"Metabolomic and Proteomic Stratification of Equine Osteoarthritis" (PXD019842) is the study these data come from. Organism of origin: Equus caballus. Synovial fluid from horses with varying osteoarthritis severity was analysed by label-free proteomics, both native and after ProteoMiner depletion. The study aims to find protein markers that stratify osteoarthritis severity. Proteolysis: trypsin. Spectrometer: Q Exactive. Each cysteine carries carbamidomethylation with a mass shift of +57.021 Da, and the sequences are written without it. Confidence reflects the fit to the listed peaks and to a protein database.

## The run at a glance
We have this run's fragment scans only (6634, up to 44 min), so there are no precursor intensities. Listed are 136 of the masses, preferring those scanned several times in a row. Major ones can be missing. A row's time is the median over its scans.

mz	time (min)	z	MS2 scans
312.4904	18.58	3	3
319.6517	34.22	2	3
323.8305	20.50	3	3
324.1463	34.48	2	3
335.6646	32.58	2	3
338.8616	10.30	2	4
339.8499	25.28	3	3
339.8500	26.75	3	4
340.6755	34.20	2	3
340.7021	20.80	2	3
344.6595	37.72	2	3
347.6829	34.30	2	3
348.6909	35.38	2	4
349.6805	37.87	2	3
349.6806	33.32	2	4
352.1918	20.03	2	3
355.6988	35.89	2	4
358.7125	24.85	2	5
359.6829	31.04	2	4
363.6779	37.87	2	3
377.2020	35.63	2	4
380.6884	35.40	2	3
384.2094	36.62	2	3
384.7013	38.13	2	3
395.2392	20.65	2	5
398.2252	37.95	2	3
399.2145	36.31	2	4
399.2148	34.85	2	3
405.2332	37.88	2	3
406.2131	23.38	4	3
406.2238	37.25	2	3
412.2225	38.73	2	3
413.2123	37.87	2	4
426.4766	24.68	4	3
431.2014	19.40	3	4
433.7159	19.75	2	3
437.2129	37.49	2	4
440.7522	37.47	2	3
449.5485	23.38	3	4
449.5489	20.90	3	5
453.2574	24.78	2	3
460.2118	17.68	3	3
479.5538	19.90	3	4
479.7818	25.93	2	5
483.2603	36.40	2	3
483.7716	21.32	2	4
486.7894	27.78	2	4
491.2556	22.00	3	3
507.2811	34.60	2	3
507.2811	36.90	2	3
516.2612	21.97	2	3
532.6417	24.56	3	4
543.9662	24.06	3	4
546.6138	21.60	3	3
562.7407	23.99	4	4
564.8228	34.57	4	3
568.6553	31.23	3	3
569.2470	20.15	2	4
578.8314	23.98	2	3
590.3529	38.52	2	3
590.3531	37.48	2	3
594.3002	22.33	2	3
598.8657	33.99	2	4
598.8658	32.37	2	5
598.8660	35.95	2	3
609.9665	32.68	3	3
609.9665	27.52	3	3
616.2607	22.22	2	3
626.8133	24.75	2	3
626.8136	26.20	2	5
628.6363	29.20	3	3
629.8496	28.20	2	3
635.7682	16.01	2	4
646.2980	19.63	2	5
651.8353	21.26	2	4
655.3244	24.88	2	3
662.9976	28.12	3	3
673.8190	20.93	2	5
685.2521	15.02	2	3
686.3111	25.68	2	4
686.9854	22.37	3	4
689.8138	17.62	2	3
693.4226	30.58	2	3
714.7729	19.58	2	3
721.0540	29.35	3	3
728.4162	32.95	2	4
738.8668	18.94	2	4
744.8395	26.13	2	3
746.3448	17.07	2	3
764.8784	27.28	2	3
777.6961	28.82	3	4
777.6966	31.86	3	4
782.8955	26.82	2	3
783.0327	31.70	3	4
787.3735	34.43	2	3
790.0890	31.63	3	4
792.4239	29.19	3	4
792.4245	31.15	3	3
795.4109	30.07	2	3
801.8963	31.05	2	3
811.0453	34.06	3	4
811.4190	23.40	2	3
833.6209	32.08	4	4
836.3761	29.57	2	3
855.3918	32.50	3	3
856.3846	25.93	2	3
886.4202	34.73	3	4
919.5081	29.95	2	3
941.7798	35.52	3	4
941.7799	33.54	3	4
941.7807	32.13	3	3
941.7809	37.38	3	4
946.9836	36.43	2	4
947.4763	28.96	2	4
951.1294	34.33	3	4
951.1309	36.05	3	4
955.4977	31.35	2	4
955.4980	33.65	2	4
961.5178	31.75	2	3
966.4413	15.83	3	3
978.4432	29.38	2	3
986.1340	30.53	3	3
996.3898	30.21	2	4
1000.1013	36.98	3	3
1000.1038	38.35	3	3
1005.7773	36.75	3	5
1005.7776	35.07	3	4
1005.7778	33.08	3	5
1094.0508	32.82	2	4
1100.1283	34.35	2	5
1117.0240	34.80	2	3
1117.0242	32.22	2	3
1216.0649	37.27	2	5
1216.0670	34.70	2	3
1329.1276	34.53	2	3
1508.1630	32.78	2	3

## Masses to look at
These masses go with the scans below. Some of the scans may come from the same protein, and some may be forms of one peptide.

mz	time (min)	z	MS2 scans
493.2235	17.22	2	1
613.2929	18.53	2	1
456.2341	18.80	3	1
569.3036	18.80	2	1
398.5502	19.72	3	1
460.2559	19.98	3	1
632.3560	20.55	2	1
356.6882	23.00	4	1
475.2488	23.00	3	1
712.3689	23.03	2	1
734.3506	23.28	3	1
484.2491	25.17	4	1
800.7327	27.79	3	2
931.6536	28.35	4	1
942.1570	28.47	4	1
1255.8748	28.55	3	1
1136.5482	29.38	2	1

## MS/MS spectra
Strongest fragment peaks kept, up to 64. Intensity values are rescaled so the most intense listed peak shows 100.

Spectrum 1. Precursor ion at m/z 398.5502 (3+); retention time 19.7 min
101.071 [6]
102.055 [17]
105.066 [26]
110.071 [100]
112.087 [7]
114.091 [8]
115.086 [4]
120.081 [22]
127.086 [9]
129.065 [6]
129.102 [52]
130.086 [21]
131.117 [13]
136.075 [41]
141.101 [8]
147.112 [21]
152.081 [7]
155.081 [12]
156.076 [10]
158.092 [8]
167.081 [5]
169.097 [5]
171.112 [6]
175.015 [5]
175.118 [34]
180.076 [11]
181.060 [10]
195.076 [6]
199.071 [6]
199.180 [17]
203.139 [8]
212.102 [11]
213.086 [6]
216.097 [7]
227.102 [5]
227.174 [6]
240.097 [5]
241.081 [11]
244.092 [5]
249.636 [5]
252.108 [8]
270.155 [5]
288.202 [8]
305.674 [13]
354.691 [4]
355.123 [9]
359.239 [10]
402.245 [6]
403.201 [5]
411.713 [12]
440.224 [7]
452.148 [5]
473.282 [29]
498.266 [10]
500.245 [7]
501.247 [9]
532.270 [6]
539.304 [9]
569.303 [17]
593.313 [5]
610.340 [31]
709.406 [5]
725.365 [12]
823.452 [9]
Top candidate: IQENVHNAIR
Confidence: 0.99
Alternative assignments: none found
From: Inter-alpha-trypsin inhibitor heavy chain H3 (ITIH3, F7AE68)
Interpreted peaks: Q immonium (101.071), E immonium (102.055), H immonium (110.071), R-NH3 immonium (112.087), y1-NH3 (158.092), y1 (175.118), y2 (288.202), y5(2+) (305.674), y3 (359.239), y4 (473.282), y9-NH3(2+) (532.270), y5-NH3 (593.313), y5 (610.340), y6 (709.406), y7 (823.452)

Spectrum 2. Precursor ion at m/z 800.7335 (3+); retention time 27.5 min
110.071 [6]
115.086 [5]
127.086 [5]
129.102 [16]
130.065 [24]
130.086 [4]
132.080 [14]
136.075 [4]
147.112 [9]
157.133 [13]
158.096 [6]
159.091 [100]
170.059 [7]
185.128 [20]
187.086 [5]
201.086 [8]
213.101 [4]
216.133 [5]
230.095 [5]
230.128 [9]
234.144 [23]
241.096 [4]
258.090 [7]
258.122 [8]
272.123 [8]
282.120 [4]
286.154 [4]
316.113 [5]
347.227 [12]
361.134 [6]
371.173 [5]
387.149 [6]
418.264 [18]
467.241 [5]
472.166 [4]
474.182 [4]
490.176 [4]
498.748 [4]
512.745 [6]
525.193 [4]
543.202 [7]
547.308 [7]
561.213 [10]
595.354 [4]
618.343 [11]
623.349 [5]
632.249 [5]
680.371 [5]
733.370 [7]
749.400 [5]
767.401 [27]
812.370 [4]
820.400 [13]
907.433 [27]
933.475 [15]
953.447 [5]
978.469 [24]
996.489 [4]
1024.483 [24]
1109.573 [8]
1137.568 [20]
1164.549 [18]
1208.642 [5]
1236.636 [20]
Top candidate: LAVTTHGSPCLVWASSDAEALSK
Confidence: 0.99
Alternative assignments: none found
From: Prothrombin (F2, F7BFJ1)
Interpreted peaks: H immonium (110.071), y1-H2O (129.102), y1-NH3 (130.086), y1 (147.112), a2 (157.133), W immonium (159.091), b2 (185.128), internal-AE (201.086), y2-H2O (216.133), internal-PC-CO (230.095), internal-WA-CO (230.128), y2 (234.144), internal-PC (258.090), internal-WA (258.122), internal-AEA (272.123), internal-HGS (282.120), internal-VW (286.154), internal-DAE (316.113), y3 (347.227), internal-ASSD (361.134), internal-PCL (371.173), internal-DAEA (387.149), y4 (418.264), b10(2+) (512.745), y5 (547.308), a6 (595.354), y6 (618.343), b6 (623.349), b7 (680.371), y7 (733.370), b8 (767.401), y8 (820.400), y9 (907.433), y10 (978.469), a10 (996.489), b10 (1024.483), a11 (1109.573), b11 (1137.568), y11 (1164.549), a12 (1208.642), b12 (1236.636)

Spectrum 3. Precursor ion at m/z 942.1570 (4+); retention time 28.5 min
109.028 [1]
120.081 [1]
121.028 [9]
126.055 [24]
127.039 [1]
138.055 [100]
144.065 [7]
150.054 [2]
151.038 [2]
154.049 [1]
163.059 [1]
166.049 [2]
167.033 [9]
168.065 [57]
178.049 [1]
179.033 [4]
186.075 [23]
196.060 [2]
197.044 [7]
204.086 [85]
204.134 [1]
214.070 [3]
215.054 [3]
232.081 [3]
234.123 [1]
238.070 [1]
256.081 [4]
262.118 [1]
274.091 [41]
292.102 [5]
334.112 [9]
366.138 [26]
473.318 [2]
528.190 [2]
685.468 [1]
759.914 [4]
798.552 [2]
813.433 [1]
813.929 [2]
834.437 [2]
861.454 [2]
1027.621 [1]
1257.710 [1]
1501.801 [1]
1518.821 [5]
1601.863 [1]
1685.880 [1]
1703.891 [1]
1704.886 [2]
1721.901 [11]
Top candidate: N[Glycan:HexNAc5Hex4NeuAc2]FTENDLLVRIGK picked at isotope +1
Confidence: 0.90
Alternative assignments: none found
From: Prothrombin (F2, F7BFJ1)
Interpreted peaks: F immonium (120.081), oxonium HexNAc fragment (138.055), oxonium HexNAc fragment (144.065), oxonium HexNAc-2H2O (168.065), oxonium HexNAc-H2O (186.075), oxonium HexNAc (204.086), y2 (204.134), a2 (234.123), b2 (262.118), oxonium NeuAc-H2O (274.091), oxonium NeuAc (292.102), oxonium HexHexNAc (366.138), y4 (473.318), oxonium Hex2HexNAc (528.190), y6 (685.468), Y0(2+) (759.914), y7 (798.552), Y1(2+) (861.454), y9 (1027.621), y11 (1257.710), Y0 (1518.821), Y1 (1721.901)

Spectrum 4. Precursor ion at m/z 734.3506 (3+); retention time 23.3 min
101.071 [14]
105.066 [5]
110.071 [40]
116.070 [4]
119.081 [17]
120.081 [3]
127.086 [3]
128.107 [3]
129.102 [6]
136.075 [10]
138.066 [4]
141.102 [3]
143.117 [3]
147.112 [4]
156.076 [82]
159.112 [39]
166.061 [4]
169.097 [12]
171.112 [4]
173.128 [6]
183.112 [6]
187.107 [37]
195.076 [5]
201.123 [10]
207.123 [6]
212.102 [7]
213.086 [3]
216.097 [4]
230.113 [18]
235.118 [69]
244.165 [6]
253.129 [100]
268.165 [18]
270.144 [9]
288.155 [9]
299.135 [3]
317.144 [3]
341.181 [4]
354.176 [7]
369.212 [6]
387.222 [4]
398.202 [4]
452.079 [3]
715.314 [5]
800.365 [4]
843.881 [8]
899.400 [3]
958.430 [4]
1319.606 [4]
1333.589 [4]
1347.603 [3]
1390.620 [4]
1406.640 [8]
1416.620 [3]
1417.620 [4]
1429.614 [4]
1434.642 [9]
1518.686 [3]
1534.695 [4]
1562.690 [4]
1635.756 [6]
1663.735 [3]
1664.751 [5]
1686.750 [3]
Top candidate: VSVTQSGLTCQRWSEQTPH
Confidence: 0.99
Alternative assignments: none found
From: Plasminogen (PLG, A0A9L0SQ87)
Interpreted peaks: Q immonium (101.071), H immonium (110.071), y1-H2O (138.066), internal-GL-CO (143.117), y1 (156.076), a2 (159.112), b2-H2O (169.097), internal-GL (171.112), internal-VT-CO (173.128), internal-VT-H2O (183.112), b2 (187.107), internal-VT (201.123), internal-TQ-H2O (212.102), internal-QS (216.097), internal-TQ (230.113), y2-H2O (235.118), y2 (253.129), b3-H2O (268.165), internal-SVT-H2O (270.144), internal-SVT (288.155), internal-TQS-H2O (299.135), internal-TQS (317.144), y3 (354.176), b4-H2O (369.212), b4 (387.222), y11(2+) (715.314), y13(2+) (800.365), y14(2+) (843.881), y15-NH3(2+) (899.400), y16(2+) (958.430), y11 (1429.614), y14 (1686.750)

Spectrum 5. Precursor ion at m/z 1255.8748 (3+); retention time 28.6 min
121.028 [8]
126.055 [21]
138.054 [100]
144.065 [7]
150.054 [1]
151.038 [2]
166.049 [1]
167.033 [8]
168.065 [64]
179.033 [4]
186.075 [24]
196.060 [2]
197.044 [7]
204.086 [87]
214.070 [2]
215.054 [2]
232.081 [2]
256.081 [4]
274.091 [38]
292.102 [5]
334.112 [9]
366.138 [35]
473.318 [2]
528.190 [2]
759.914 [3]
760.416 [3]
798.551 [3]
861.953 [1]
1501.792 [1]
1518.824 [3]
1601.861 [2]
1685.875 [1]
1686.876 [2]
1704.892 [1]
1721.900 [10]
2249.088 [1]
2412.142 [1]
Top candidate: none found

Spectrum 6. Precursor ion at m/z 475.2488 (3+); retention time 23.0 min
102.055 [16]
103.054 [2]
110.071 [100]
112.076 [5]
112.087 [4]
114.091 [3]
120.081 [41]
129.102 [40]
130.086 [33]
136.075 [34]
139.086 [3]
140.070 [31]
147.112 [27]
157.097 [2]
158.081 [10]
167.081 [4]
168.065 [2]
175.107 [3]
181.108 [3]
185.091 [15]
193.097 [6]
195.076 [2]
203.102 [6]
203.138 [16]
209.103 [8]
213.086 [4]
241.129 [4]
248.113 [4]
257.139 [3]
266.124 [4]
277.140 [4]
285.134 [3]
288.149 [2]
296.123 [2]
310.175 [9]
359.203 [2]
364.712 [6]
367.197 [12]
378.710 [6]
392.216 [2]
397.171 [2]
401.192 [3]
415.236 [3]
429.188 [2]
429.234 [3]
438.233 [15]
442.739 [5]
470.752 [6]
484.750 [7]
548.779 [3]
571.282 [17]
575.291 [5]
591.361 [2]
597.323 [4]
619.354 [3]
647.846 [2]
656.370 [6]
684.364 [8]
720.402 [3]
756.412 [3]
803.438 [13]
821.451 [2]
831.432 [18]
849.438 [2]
Top candidate: ETTTRLFHAGYK
Confidence: 0.99
Alternative assignments: none found
From: Prothrombin (F2, F7BFJ1)
Interpreted peaks: a1 (102.055), H immonium (110.071), R-NH3 immonium (112.087), F immonium (120.081), y1-H2O (129.102), y1-NH3 (130.086), Y immonium (136.075), y1 (147.112), internal-HA-CO (181.108), a2 (203.102), internal-HA (209.103), b2-H2O (213.086), internal-FH-CO (257.139), internal-HAG (266.124), internal-FH (285.134), y5(2+) (288.149), y2 (310.175), internal-TTR (359.203), y3 (367.197), internal-HAGY (429.188), y4 (438.233), b8-H2O(2+) (484.750), b10-H2O(2+) (548.779), b5-H2O (571.282), y5 (575.291), y10(2+) (597.323), y11(2+) (647.846), b6-H2O (684.364), a7 (821.451), b7-H2O (831.432), b7 (849.438)

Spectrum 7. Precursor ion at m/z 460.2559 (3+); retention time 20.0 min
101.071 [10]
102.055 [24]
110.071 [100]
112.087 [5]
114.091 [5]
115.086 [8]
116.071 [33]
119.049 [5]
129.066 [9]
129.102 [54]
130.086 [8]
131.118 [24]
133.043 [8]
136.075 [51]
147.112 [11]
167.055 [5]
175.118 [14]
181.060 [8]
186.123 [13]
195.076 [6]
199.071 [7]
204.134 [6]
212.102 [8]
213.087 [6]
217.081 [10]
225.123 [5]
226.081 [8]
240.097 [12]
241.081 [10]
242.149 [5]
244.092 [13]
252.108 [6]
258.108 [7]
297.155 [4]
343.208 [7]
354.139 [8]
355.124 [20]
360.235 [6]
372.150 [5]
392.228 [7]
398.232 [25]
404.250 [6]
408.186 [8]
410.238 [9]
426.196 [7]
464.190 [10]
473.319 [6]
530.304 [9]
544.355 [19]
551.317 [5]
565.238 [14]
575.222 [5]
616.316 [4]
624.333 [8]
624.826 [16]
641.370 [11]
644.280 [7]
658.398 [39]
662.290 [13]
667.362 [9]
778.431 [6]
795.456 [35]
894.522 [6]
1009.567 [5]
Relative to scan 1, this peptide measures about 185.12 Da heavier. Shifted by that mass: that scan's y1 to 360.235 (y3 here), y2 to 473.319 (y4 here), y3 to 544.355 (y5 here), y4 to 658.398 (y6 here), y5 to 795.456 (y7 here).
Top candidate: IQENVHNAIRGK
Confidence: 0.99
Alternative assignments: none found
From: Inter-alpha-trypsin inhibitor heavy chain H3 (ITIH3, F7AE68)
Interpreted peaks: Q immonium (101.071), E immonium (102.055), H immonium (110.071), R-NH3 immonium (112.087), y1-H2O (129.102), y1-NH3 (130.086), y1 (147.112), y2-H2O (186.123), y2 (204.134), b2-NH3 (225.123), b2 (242.149), y3-NH3 (343.208), internal-QEN-H2O (354.139), y3 (360.235), internal-QEN (372.150), y7(2+) (398.232), y4 (473.319), y5 (544.355), y11-H2O(2+) (624.333), y11-NH3(2+) (624.826), y6-NH3 (641.370), y6 (658.398), y7-NH3 (778.431), y7 (795.456), y8 (894.522)

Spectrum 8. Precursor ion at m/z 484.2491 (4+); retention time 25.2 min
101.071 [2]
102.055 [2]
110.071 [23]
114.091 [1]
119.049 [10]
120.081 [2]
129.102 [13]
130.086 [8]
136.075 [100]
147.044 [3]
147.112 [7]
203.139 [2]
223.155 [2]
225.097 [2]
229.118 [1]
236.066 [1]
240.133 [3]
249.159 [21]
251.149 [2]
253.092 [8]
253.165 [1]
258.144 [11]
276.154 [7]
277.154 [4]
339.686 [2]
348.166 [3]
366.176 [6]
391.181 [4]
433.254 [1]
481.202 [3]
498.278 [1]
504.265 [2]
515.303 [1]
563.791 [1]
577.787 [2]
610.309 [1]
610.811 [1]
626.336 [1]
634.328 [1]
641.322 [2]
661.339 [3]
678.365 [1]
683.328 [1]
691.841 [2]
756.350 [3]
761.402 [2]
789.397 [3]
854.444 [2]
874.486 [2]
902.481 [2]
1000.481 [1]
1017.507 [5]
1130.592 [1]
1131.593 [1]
Top candidate: YLYLRNNQIDHIDEK
Confidence: 0.99
Alternative assignments: none found
From: Lumican (LUM, A0A9L0T021)
Interpreted peaks: Q immonium (101.071), E immonium (102.055), H immonium (110.071), y1-H2O (129.102), y1-NH3 (130.086), Y immonium (136.075), y1 (147.112), internal-HI-CO (223.155), internal-DH-CO (225.097), internal-ID (229.118), a2 (249.159), internal-HI (251.149), internal-DH (253.092), y2-H2O (258.144), y2 (276.154), b2 (277.154), internal-IDH (366.176), y3 (391.181), internal-YLR (433.254), internal-DHID (481.202), internal-LRNN (498.278), y4 (504.265), y5 (641.322), y6 (756.350)

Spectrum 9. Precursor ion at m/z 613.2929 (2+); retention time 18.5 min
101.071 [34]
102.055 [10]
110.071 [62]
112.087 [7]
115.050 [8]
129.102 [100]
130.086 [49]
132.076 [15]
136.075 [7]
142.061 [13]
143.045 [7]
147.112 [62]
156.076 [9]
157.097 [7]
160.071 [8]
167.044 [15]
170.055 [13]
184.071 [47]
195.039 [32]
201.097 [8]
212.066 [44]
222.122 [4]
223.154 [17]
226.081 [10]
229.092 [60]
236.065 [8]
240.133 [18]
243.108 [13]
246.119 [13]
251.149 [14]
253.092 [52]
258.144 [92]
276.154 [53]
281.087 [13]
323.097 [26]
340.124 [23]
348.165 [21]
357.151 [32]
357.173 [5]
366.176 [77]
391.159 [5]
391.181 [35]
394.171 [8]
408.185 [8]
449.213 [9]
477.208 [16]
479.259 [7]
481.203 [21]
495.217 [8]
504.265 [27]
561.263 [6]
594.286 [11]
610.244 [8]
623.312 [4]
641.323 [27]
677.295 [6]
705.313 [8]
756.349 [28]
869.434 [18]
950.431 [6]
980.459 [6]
Compared with scan 8, this peptide measures about 708.40 Da lighter. Recurring here: scan 8's y1, y2, y3, y4, y5 and y6.
Top candidate: NNQIDHIDEK
Confidence: 0.99
Alternative assignments: none found
From: Lumican (LUM, A0A9L0T021)
Interpreted peaks: Q immonium (101.071), E immonium (102.055), H immonium (110.071), y1-H2O (129.102), y1-NH3 (130.086), y1 (147.112), a2 (201.097), b2-NH3 (212.066), internal-HI-CO (223.154), b2 (229.092), internal-NQ (243.108), internal-HI (251.149), internal-DH (253.092), y2-H2O (258.144), y2 (276.154), b3-NH3 (340.124), b3 (357.151), internal-QID (357.173), internal-IDH (366.176), y3 (391.181), internal-IDHI (479.259), internal-DHID (481.203), internal-HIDE (495.217), y4 (504.265), y5-H2O (623.312), y5 (641.323), y6 (756.349), y7 (869.434), b8 (950.431), y8-NH3 (980.459)

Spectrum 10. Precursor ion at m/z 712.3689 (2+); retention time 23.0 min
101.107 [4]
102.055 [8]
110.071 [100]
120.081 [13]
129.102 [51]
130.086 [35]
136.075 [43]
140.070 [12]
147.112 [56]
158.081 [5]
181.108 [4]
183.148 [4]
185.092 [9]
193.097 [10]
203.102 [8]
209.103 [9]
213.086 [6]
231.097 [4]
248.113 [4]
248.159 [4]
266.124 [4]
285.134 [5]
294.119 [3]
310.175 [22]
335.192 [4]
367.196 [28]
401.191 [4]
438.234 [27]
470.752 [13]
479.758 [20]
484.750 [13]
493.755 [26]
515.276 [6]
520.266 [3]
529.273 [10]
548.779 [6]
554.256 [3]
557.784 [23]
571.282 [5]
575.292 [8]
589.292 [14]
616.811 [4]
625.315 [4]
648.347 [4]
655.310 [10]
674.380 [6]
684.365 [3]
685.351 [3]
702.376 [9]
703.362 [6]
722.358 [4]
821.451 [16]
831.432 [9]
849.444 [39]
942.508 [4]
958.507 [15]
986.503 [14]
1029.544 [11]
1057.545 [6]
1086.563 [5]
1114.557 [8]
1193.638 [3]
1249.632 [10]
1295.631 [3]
Same neutral mass as scan 6, at another charge and at about the same time. Shared peaks include scan 6's b7, y1, y2, y3, y4 and y5.
Top candidate: ETTTRLFHAGYK
Confidence: 0.99
Alternative assignments: none found
From: Prothrombin (F2, F7BFJ1)
Interpreted peaks: K immonium (101.107), a1 (102.055), H immonium (110.071), F immonium (120.081), y1-H2O (129.102), y1-NH3 (130.086), Y immonium (136.075), y1 (147.112), internal-HA-CO (181.108), a2 (203.102), internal-HA (209.103), b2-H2O (213.086), b2 (231.097), internal-HAG (266.124), internal-FH (285.134), y2 (310.175), y3 (367.196), y4 (438.234), b8-H2O(2+) (484.750), b8(2+) (493.755), b9-H2O(2+) (520.266), b9(2+) (529.273), b10-H2O(2+) (548.779), b10(2+) (557.784), b5-H2O (571.282), y5 (575.292), b5 (589.292), a6 (674.380), b6-H2O (684.365), b6-NH3 (685.351), b6 (702.376), precursor-H2O(2+) (703.362), y6 (722.358), a7 (821.451), b7-H2O (831.432), b7 (849.444), a8 (958.507), b8 (986.503), a9 (1029.544), b9 (1057.545), a10 (1086.563), b10 (1114.557), y10 (1193.638)

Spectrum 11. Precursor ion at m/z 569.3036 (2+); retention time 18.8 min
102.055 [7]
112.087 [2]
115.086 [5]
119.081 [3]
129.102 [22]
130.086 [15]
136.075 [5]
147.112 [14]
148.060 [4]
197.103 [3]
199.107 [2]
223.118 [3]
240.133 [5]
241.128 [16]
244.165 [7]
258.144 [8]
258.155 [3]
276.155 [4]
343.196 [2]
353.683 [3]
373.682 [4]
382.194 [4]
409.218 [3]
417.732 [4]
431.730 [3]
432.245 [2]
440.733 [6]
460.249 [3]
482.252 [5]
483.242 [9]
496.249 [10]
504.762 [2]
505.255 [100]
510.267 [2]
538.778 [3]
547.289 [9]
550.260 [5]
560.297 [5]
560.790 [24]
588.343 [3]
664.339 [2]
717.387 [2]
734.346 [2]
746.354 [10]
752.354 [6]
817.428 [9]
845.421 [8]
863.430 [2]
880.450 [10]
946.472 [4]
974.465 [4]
Top candidate: TRYERGVEK
Confidence: 0.99
Alternative assignments: none found
From: Prothrombin (F2, F7BFJ1)
Interpreted peaks: E immonium (102.055), R-NH3 immonium (112.087), y1-H2O (129.102), y1-NH3 (130.086), Y immonium (136.075), y1 (147.112), b2-NH3 (241.128), y2-H2O (258.144), b2 (258.155), y2 (276.155), b5(2+) (353.683), b6-NH3(2+) (373.682), b6(2+) (382.194), b7(2+) (431.730), y4 (432.245), y7(2+) (440.733), b8(2+) (496.249), y8-NH3(2+) (510.267), b4 (550.260), precursor-H2O(2+) (560.297), precursor-NH3(2+) (560.790), y5 (588.343), y6 (717.387), b6-NH3 (746.354), b7-NH3 (845.421), y7-NH3 (863.430), y7 (880.450), b8-NH3 (974.465)

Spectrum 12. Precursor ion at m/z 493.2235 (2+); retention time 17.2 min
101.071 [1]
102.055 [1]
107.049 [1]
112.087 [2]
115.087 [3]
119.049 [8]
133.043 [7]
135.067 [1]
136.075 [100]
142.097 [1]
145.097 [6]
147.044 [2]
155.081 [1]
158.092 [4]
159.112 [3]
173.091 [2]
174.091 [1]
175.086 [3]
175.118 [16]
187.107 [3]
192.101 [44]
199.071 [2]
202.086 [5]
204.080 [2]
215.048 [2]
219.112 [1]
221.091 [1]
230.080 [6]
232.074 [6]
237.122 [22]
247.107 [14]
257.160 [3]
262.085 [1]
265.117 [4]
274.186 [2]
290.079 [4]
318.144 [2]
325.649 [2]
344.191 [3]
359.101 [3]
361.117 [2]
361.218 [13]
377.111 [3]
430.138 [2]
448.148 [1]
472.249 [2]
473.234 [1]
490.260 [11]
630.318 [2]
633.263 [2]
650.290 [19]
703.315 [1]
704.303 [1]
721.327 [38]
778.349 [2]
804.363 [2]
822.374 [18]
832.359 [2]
Top candidate: YTACESVR
Confidence: 0.99
Alternative assignments: none found
From: Prothrombin (F2, F7BFJ1)
Interpreted peaks: E immonium (102.055), R-NH3 immonium (112.087), C(cam) immonium (133.043), Y immonium (136.075), internal-TA-CO (145.097), internal-TA-H2O (155.081), y1-NH3 (158.092), internal-SV-CO (159.112), internal-TA (173.091), y1 (175.118), internal-SV (187.107), internal-AC-CO (204.080), internal-AC (232.074), a2 (237.122), b2-H2O (247.107), y2-NH3 (257.160), internal-CE-CO (262.085), b2 (265.117), y2 (274.186), internal-CE (290.079), b3-H2O (318.144), y5(2+) (325.649), y3-NH3 (344.191), internal-CES-H2O (359.101), internal-ACE (361.117), y3 (361.218), internal-CES (377.111), internal-ACES (448.148), y4-H2O (472.249), y4-NH3 (473.234), y4 (490.260), y5-NH3 (633.263), y5 (650.290), y6-H2O (703.315), y6-NH3 (704.303), y6 (721.327), y7-H2O (804.363), y7 (822.374)

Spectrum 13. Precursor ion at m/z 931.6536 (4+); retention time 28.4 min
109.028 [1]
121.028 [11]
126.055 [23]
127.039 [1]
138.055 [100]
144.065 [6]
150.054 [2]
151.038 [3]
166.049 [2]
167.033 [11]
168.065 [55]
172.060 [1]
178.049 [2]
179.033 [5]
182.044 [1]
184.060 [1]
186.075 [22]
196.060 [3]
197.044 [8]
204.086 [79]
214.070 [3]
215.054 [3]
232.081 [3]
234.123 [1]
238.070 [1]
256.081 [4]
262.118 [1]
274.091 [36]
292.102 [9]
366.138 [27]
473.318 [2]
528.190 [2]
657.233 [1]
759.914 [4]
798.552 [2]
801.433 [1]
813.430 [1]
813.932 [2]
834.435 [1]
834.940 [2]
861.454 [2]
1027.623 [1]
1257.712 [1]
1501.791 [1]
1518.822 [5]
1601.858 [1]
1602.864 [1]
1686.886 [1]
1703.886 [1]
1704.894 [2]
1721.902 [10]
Top candidate: N[Glycan:HexNAc4Hex5NeuAc2]FTENDLLVRIGK
Confidence: 0.90
Alternative assignments: none found
From: Prothrombin (F2, F7BFJ1)
Interpreted peaks: oxonium HexNAc fragment (138.055), oxonium HexNAc fragment (144.065), oxonium HexNAc-2H2O (168.065), oxonium HexNAc-H2O (186.075), oxonium HexNAc (204.086), a2 (234.123), b2 (262.118), oxonium NeuAc-H2O (274.091), oxonium NeuAc (292.102), oxonium HexHexNAc (366.138), y4 (473.318), oxonium Hex2HexNAc (528.190), oxonium HexHexNAcNeuAc (657.233), Y0(2+) (759.914), y7 (798.552), Y1(2+) (861.454), y9 (1027.623), y11 (1257.712), Y0 (1518.822), Y1 (1721.902)

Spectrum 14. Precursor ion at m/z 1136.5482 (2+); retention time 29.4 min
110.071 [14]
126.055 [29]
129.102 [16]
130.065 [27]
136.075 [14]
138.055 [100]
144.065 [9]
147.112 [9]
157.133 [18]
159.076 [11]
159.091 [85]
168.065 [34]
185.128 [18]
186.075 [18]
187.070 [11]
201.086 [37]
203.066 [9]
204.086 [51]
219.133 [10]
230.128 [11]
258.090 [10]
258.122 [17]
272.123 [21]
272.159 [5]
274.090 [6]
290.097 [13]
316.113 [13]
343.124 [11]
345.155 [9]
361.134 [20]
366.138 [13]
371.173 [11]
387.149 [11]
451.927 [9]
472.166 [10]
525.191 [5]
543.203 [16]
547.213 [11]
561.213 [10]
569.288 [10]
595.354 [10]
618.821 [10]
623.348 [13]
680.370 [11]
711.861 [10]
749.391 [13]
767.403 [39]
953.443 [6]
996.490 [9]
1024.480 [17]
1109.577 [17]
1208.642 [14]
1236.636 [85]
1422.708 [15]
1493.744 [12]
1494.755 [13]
Against scan 2, this peptide measures about 128.10 Da lighter. Recurring here: that scan's b2, b6, b7, b8, b10 and b12. Moved by the same mass: that scan's y3 to 219.133 (y2 here).
Top candidate: LAVTTHGSPCLVWASSDAEALS
Confidence: 0.90
Alternative assignments: none found
From: Prothrombin (F2, F7BFJ1)
Interpreted peaks: H immonium (110.071), a2 (157.133), W immonium (159.091), b2 (185.128), y2 (219.133), internal-AEA (272.123), y3-H2O (272.159), internal-SSD (290.097), internal-DAE (316.113), internal-WAS (345.155), internal-ASSD (361.134), internal-PCL (371.173), internal-DAEA (387.149), b11(2+) (569.288), a6 (595.354), b12(2+) (618.821), b6 (623.348), b7 (680.370), b13(2+) (711.861), b8-H2O (749.391), b8 (767.403), a10 (996.490), b10 (1024.480), a12 (1208.642), b12 (1236.636), b13 (1422.708), b14 (1493.744), b14 isotope (1494.755)

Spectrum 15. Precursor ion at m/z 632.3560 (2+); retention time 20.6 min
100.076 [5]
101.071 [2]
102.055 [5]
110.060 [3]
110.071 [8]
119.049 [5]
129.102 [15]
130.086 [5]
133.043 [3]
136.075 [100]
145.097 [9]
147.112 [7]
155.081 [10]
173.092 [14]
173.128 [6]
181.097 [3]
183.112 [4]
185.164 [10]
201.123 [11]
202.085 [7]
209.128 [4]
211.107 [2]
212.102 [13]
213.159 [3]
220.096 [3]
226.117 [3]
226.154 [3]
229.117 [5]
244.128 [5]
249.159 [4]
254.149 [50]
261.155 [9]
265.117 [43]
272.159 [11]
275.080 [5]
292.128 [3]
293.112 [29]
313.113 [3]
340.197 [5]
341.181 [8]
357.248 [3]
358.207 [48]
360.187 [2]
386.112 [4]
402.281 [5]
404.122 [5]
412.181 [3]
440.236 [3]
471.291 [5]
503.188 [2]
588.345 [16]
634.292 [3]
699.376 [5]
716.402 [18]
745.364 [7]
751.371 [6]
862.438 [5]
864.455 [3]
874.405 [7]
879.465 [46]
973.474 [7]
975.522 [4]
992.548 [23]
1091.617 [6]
Top candidate: ATVIYQGERVK
Confidence: 0.99
Alternative assignments: none found
From: Beta-2-glycoprotein 1 (APOH, F6Z041)
Interpreted peaks: Q immonium (101.071), E immonium (102.055), y1-H2O (129.102), y1-NH3 (130.086), Y immonium (136.075), a2 (145.097), y1 (147.112), b2-H2O (155.081), b2 (173.092), internal-TV-CO (173.128), internal-TV-H2O (183.112), internal-VI-CO (185.164), internal-TV (201.123), internal-VI (213.159), b3-H2O (254.149), b3 (272.159), internal-YQ (292.128), y3 (402.281), y7(2+) (440.236), y5 (588.345), y6-NH3 (699.376), y6 (716.402), y7 (879.465), y8-NH3 (975.522), y8 (992.548), y9 (1091.617)
Probably mixed in: YEVENCLPNK (2+, m/z 633.29): y2 (261.155), b2 (293.112), y3 (358.207), y4 (471.291), y6 (745.364), y7 (874.405), y8 (973.474)

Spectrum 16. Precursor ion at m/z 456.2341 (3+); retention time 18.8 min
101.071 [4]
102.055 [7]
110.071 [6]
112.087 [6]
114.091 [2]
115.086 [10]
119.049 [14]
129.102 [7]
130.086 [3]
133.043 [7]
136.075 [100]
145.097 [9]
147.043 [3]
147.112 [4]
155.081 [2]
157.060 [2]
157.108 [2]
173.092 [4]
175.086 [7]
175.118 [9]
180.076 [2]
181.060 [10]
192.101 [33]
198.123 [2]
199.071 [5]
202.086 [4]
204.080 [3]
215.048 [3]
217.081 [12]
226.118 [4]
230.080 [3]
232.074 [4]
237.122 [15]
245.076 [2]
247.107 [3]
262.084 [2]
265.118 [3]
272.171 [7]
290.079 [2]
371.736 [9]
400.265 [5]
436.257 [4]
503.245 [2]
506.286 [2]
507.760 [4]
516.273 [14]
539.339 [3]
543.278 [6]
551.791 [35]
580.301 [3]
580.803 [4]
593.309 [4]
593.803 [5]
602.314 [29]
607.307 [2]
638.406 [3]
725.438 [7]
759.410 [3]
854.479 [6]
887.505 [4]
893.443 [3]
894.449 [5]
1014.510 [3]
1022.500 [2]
Relative to scan 12, this peptide measures about 381.25 Da heavier. The peaks in common include that scan's b2 and y1. Moved by the same mass, divided by the ion's charge: scan 12's y5(2+) to 516.273 (y8(2+) here).
Top candidate: YTACESVRKPR
Confidence: 0.99
Alternative assignments: none found
From: Prothrombin (F2, F7BFJ1)
Interpreted peaks: E immonium (102.055), R-NH3 immonium (112.087), C(cam) immonium (133.043), Y immonium (136.075), internal-TA-CO (145.097), internal-TA-H2O (155.081), y1-H2O (157.108), internal-TA (173.092), y1 (175.118), internal-ES-H2O (199.071), internal-AC-CO (204.080), internal-ES (217.081), internal-AC (232.074), a2 (237.122), b2-H2O (247.107), internal-CE-CO (262.084), b2 (265.118), y2 (272.171), internal-CE (290.079), y6(2+) (371.736), y3 (400.265), y7(2+) (436.257), y8-NH3(2+) (507.760), y8(2+) (516.273), y4-NH3 (539.339), y9-NH3(2+) (543.278), y9(2+) (551.791), y10-H2O(2+) (593.309), y10-NH3(2+) (593.803), y10(2+) (602.314), y5-NH3 (638.406), y6-NH3 (725.438), y7-NH3 (854.479), y8-NH3 (1014.510)

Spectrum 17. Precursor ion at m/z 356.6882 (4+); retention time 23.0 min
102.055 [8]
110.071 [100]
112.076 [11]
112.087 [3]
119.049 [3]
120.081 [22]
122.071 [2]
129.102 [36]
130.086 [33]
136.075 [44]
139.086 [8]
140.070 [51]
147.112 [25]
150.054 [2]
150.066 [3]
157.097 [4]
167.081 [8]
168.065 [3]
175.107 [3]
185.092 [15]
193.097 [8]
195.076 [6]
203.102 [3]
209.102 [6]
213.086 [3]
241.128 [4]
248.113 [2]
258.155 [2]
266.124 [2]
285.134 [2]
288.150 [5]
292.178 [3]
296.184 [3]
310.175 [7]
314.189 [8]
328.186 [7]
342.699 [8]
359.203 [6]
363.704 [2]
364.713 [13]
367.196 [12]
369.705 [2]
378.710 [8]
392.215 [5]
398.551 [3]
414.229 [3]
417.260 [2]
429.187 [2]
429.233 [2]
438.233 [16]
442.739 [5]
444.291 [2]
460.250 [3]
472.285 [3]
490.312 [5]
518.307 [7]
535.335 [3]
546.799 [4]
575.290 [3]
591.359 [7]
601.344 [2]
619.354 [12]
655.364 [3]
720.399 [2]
The same neutral mass as scan 10, in a different charge state and at about the same time. Shared peaks include that scan's y1, y2, y3, y4 and y5.
Top candidate: ETTTRLFHAGYK
Confidence: 0.99
Alternative assignments: none found
From: Prothrombin (F2, F7BFJ1)
Interpreted peaks: a1 (102.055), H immonium (110.071), R-NH3 immonium (112.087), F immonium (120.081), y1-H2O (129.102), y1-NH3 (130.086), Y immonium (136.075), y1 (147.112), a2 (203.102), internal-HA (209.102), b2-H2O (213.086), internal-TR (258.155), internal-HAG (266.124), internal-FH (285.134), y5(2+) (288.150), y2 (310.175), internal-TTR (359.203), y3 (367.196), y10(3+) (398.551), internal-RLF (417.260), internal-HAGY (429.187), y4 (438.233), internal-TTTR (460.250), internal-TTRL (472.285), internal-TRLF (518.307), y9(2+) (546.799), y5 (575.290)

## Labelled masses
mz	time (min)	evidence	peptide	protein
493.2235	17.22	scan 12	YTACESVR	Prothrombin (F7BFJ1)
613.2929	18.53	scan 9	NNQIDHIDEK	LUM
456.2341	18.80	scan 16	YTACESVRKPR	Prothrombin (F7BFJ1)
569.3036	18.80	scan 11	TRYERGVEK	Prothrombin (F7BFJ1)
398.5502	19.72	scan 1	IQENVHNAIR	ITIH3
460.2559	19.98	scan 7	IQENVHNAIRGK	ITIH3
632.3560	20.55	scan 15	ATVIYQGERVK	APOH
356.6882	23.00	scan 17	ETTTRLFHAGYK	Prothrombin (F7BFJ1)
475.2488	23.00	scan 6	ETTTRLFHAGYK	Prothrombin (F7BFJ1)
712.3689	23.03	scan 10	ETTTRLFHAGYK	Prothrombin (F7BFJ1)
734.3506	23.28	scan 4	VSVTQSGLTCQRWSEQTPH	PLG
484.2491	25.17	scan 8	YLYLRNNQIDHIDEK	LUM
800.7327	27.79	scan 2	LAVTTHGSPCLVWASSDAEALSK	Prothrombin (F7BFJ1)
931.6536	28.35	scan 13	N[Glycan:HexNAc4Hex5NeuAc2]FTENDLLVRIGK	Prothrombin (F7BFJ1)
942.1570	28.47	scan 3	N[Glycan:HexNAc5Hex4NeuAc2]FTENDLLVRIGK picked at isotope +1	Prothrombin (F7BFJ1)
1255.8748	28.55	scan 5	unknown	-
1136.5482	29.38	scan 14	LAVTTHGSPCLVWASSDAEALS	Prothrombin (F7BFJ1)

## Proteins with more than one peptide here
- Scans 1 and 7: 2 peptides of Inter-alpha-trypsin inhibitor heavy chain H3 (ITIH3, F7AE68). These scans cover residues 401-412 of its 884 residues.
- Scans 2, 3, 6, 10, 11, 12, 13, 14, 16 and 17: 7 peptides of Prothrombin (F2, F7BFJ1). These scans cover residues 88-98, 225-247, 416-428, 432-440 and 487-498 of its 622 residues.
- Scans 8 and 9: 2 peptides of Lumican (LUM, A0A9L0T021). These scans cover residues 86-100 of its 354 residues.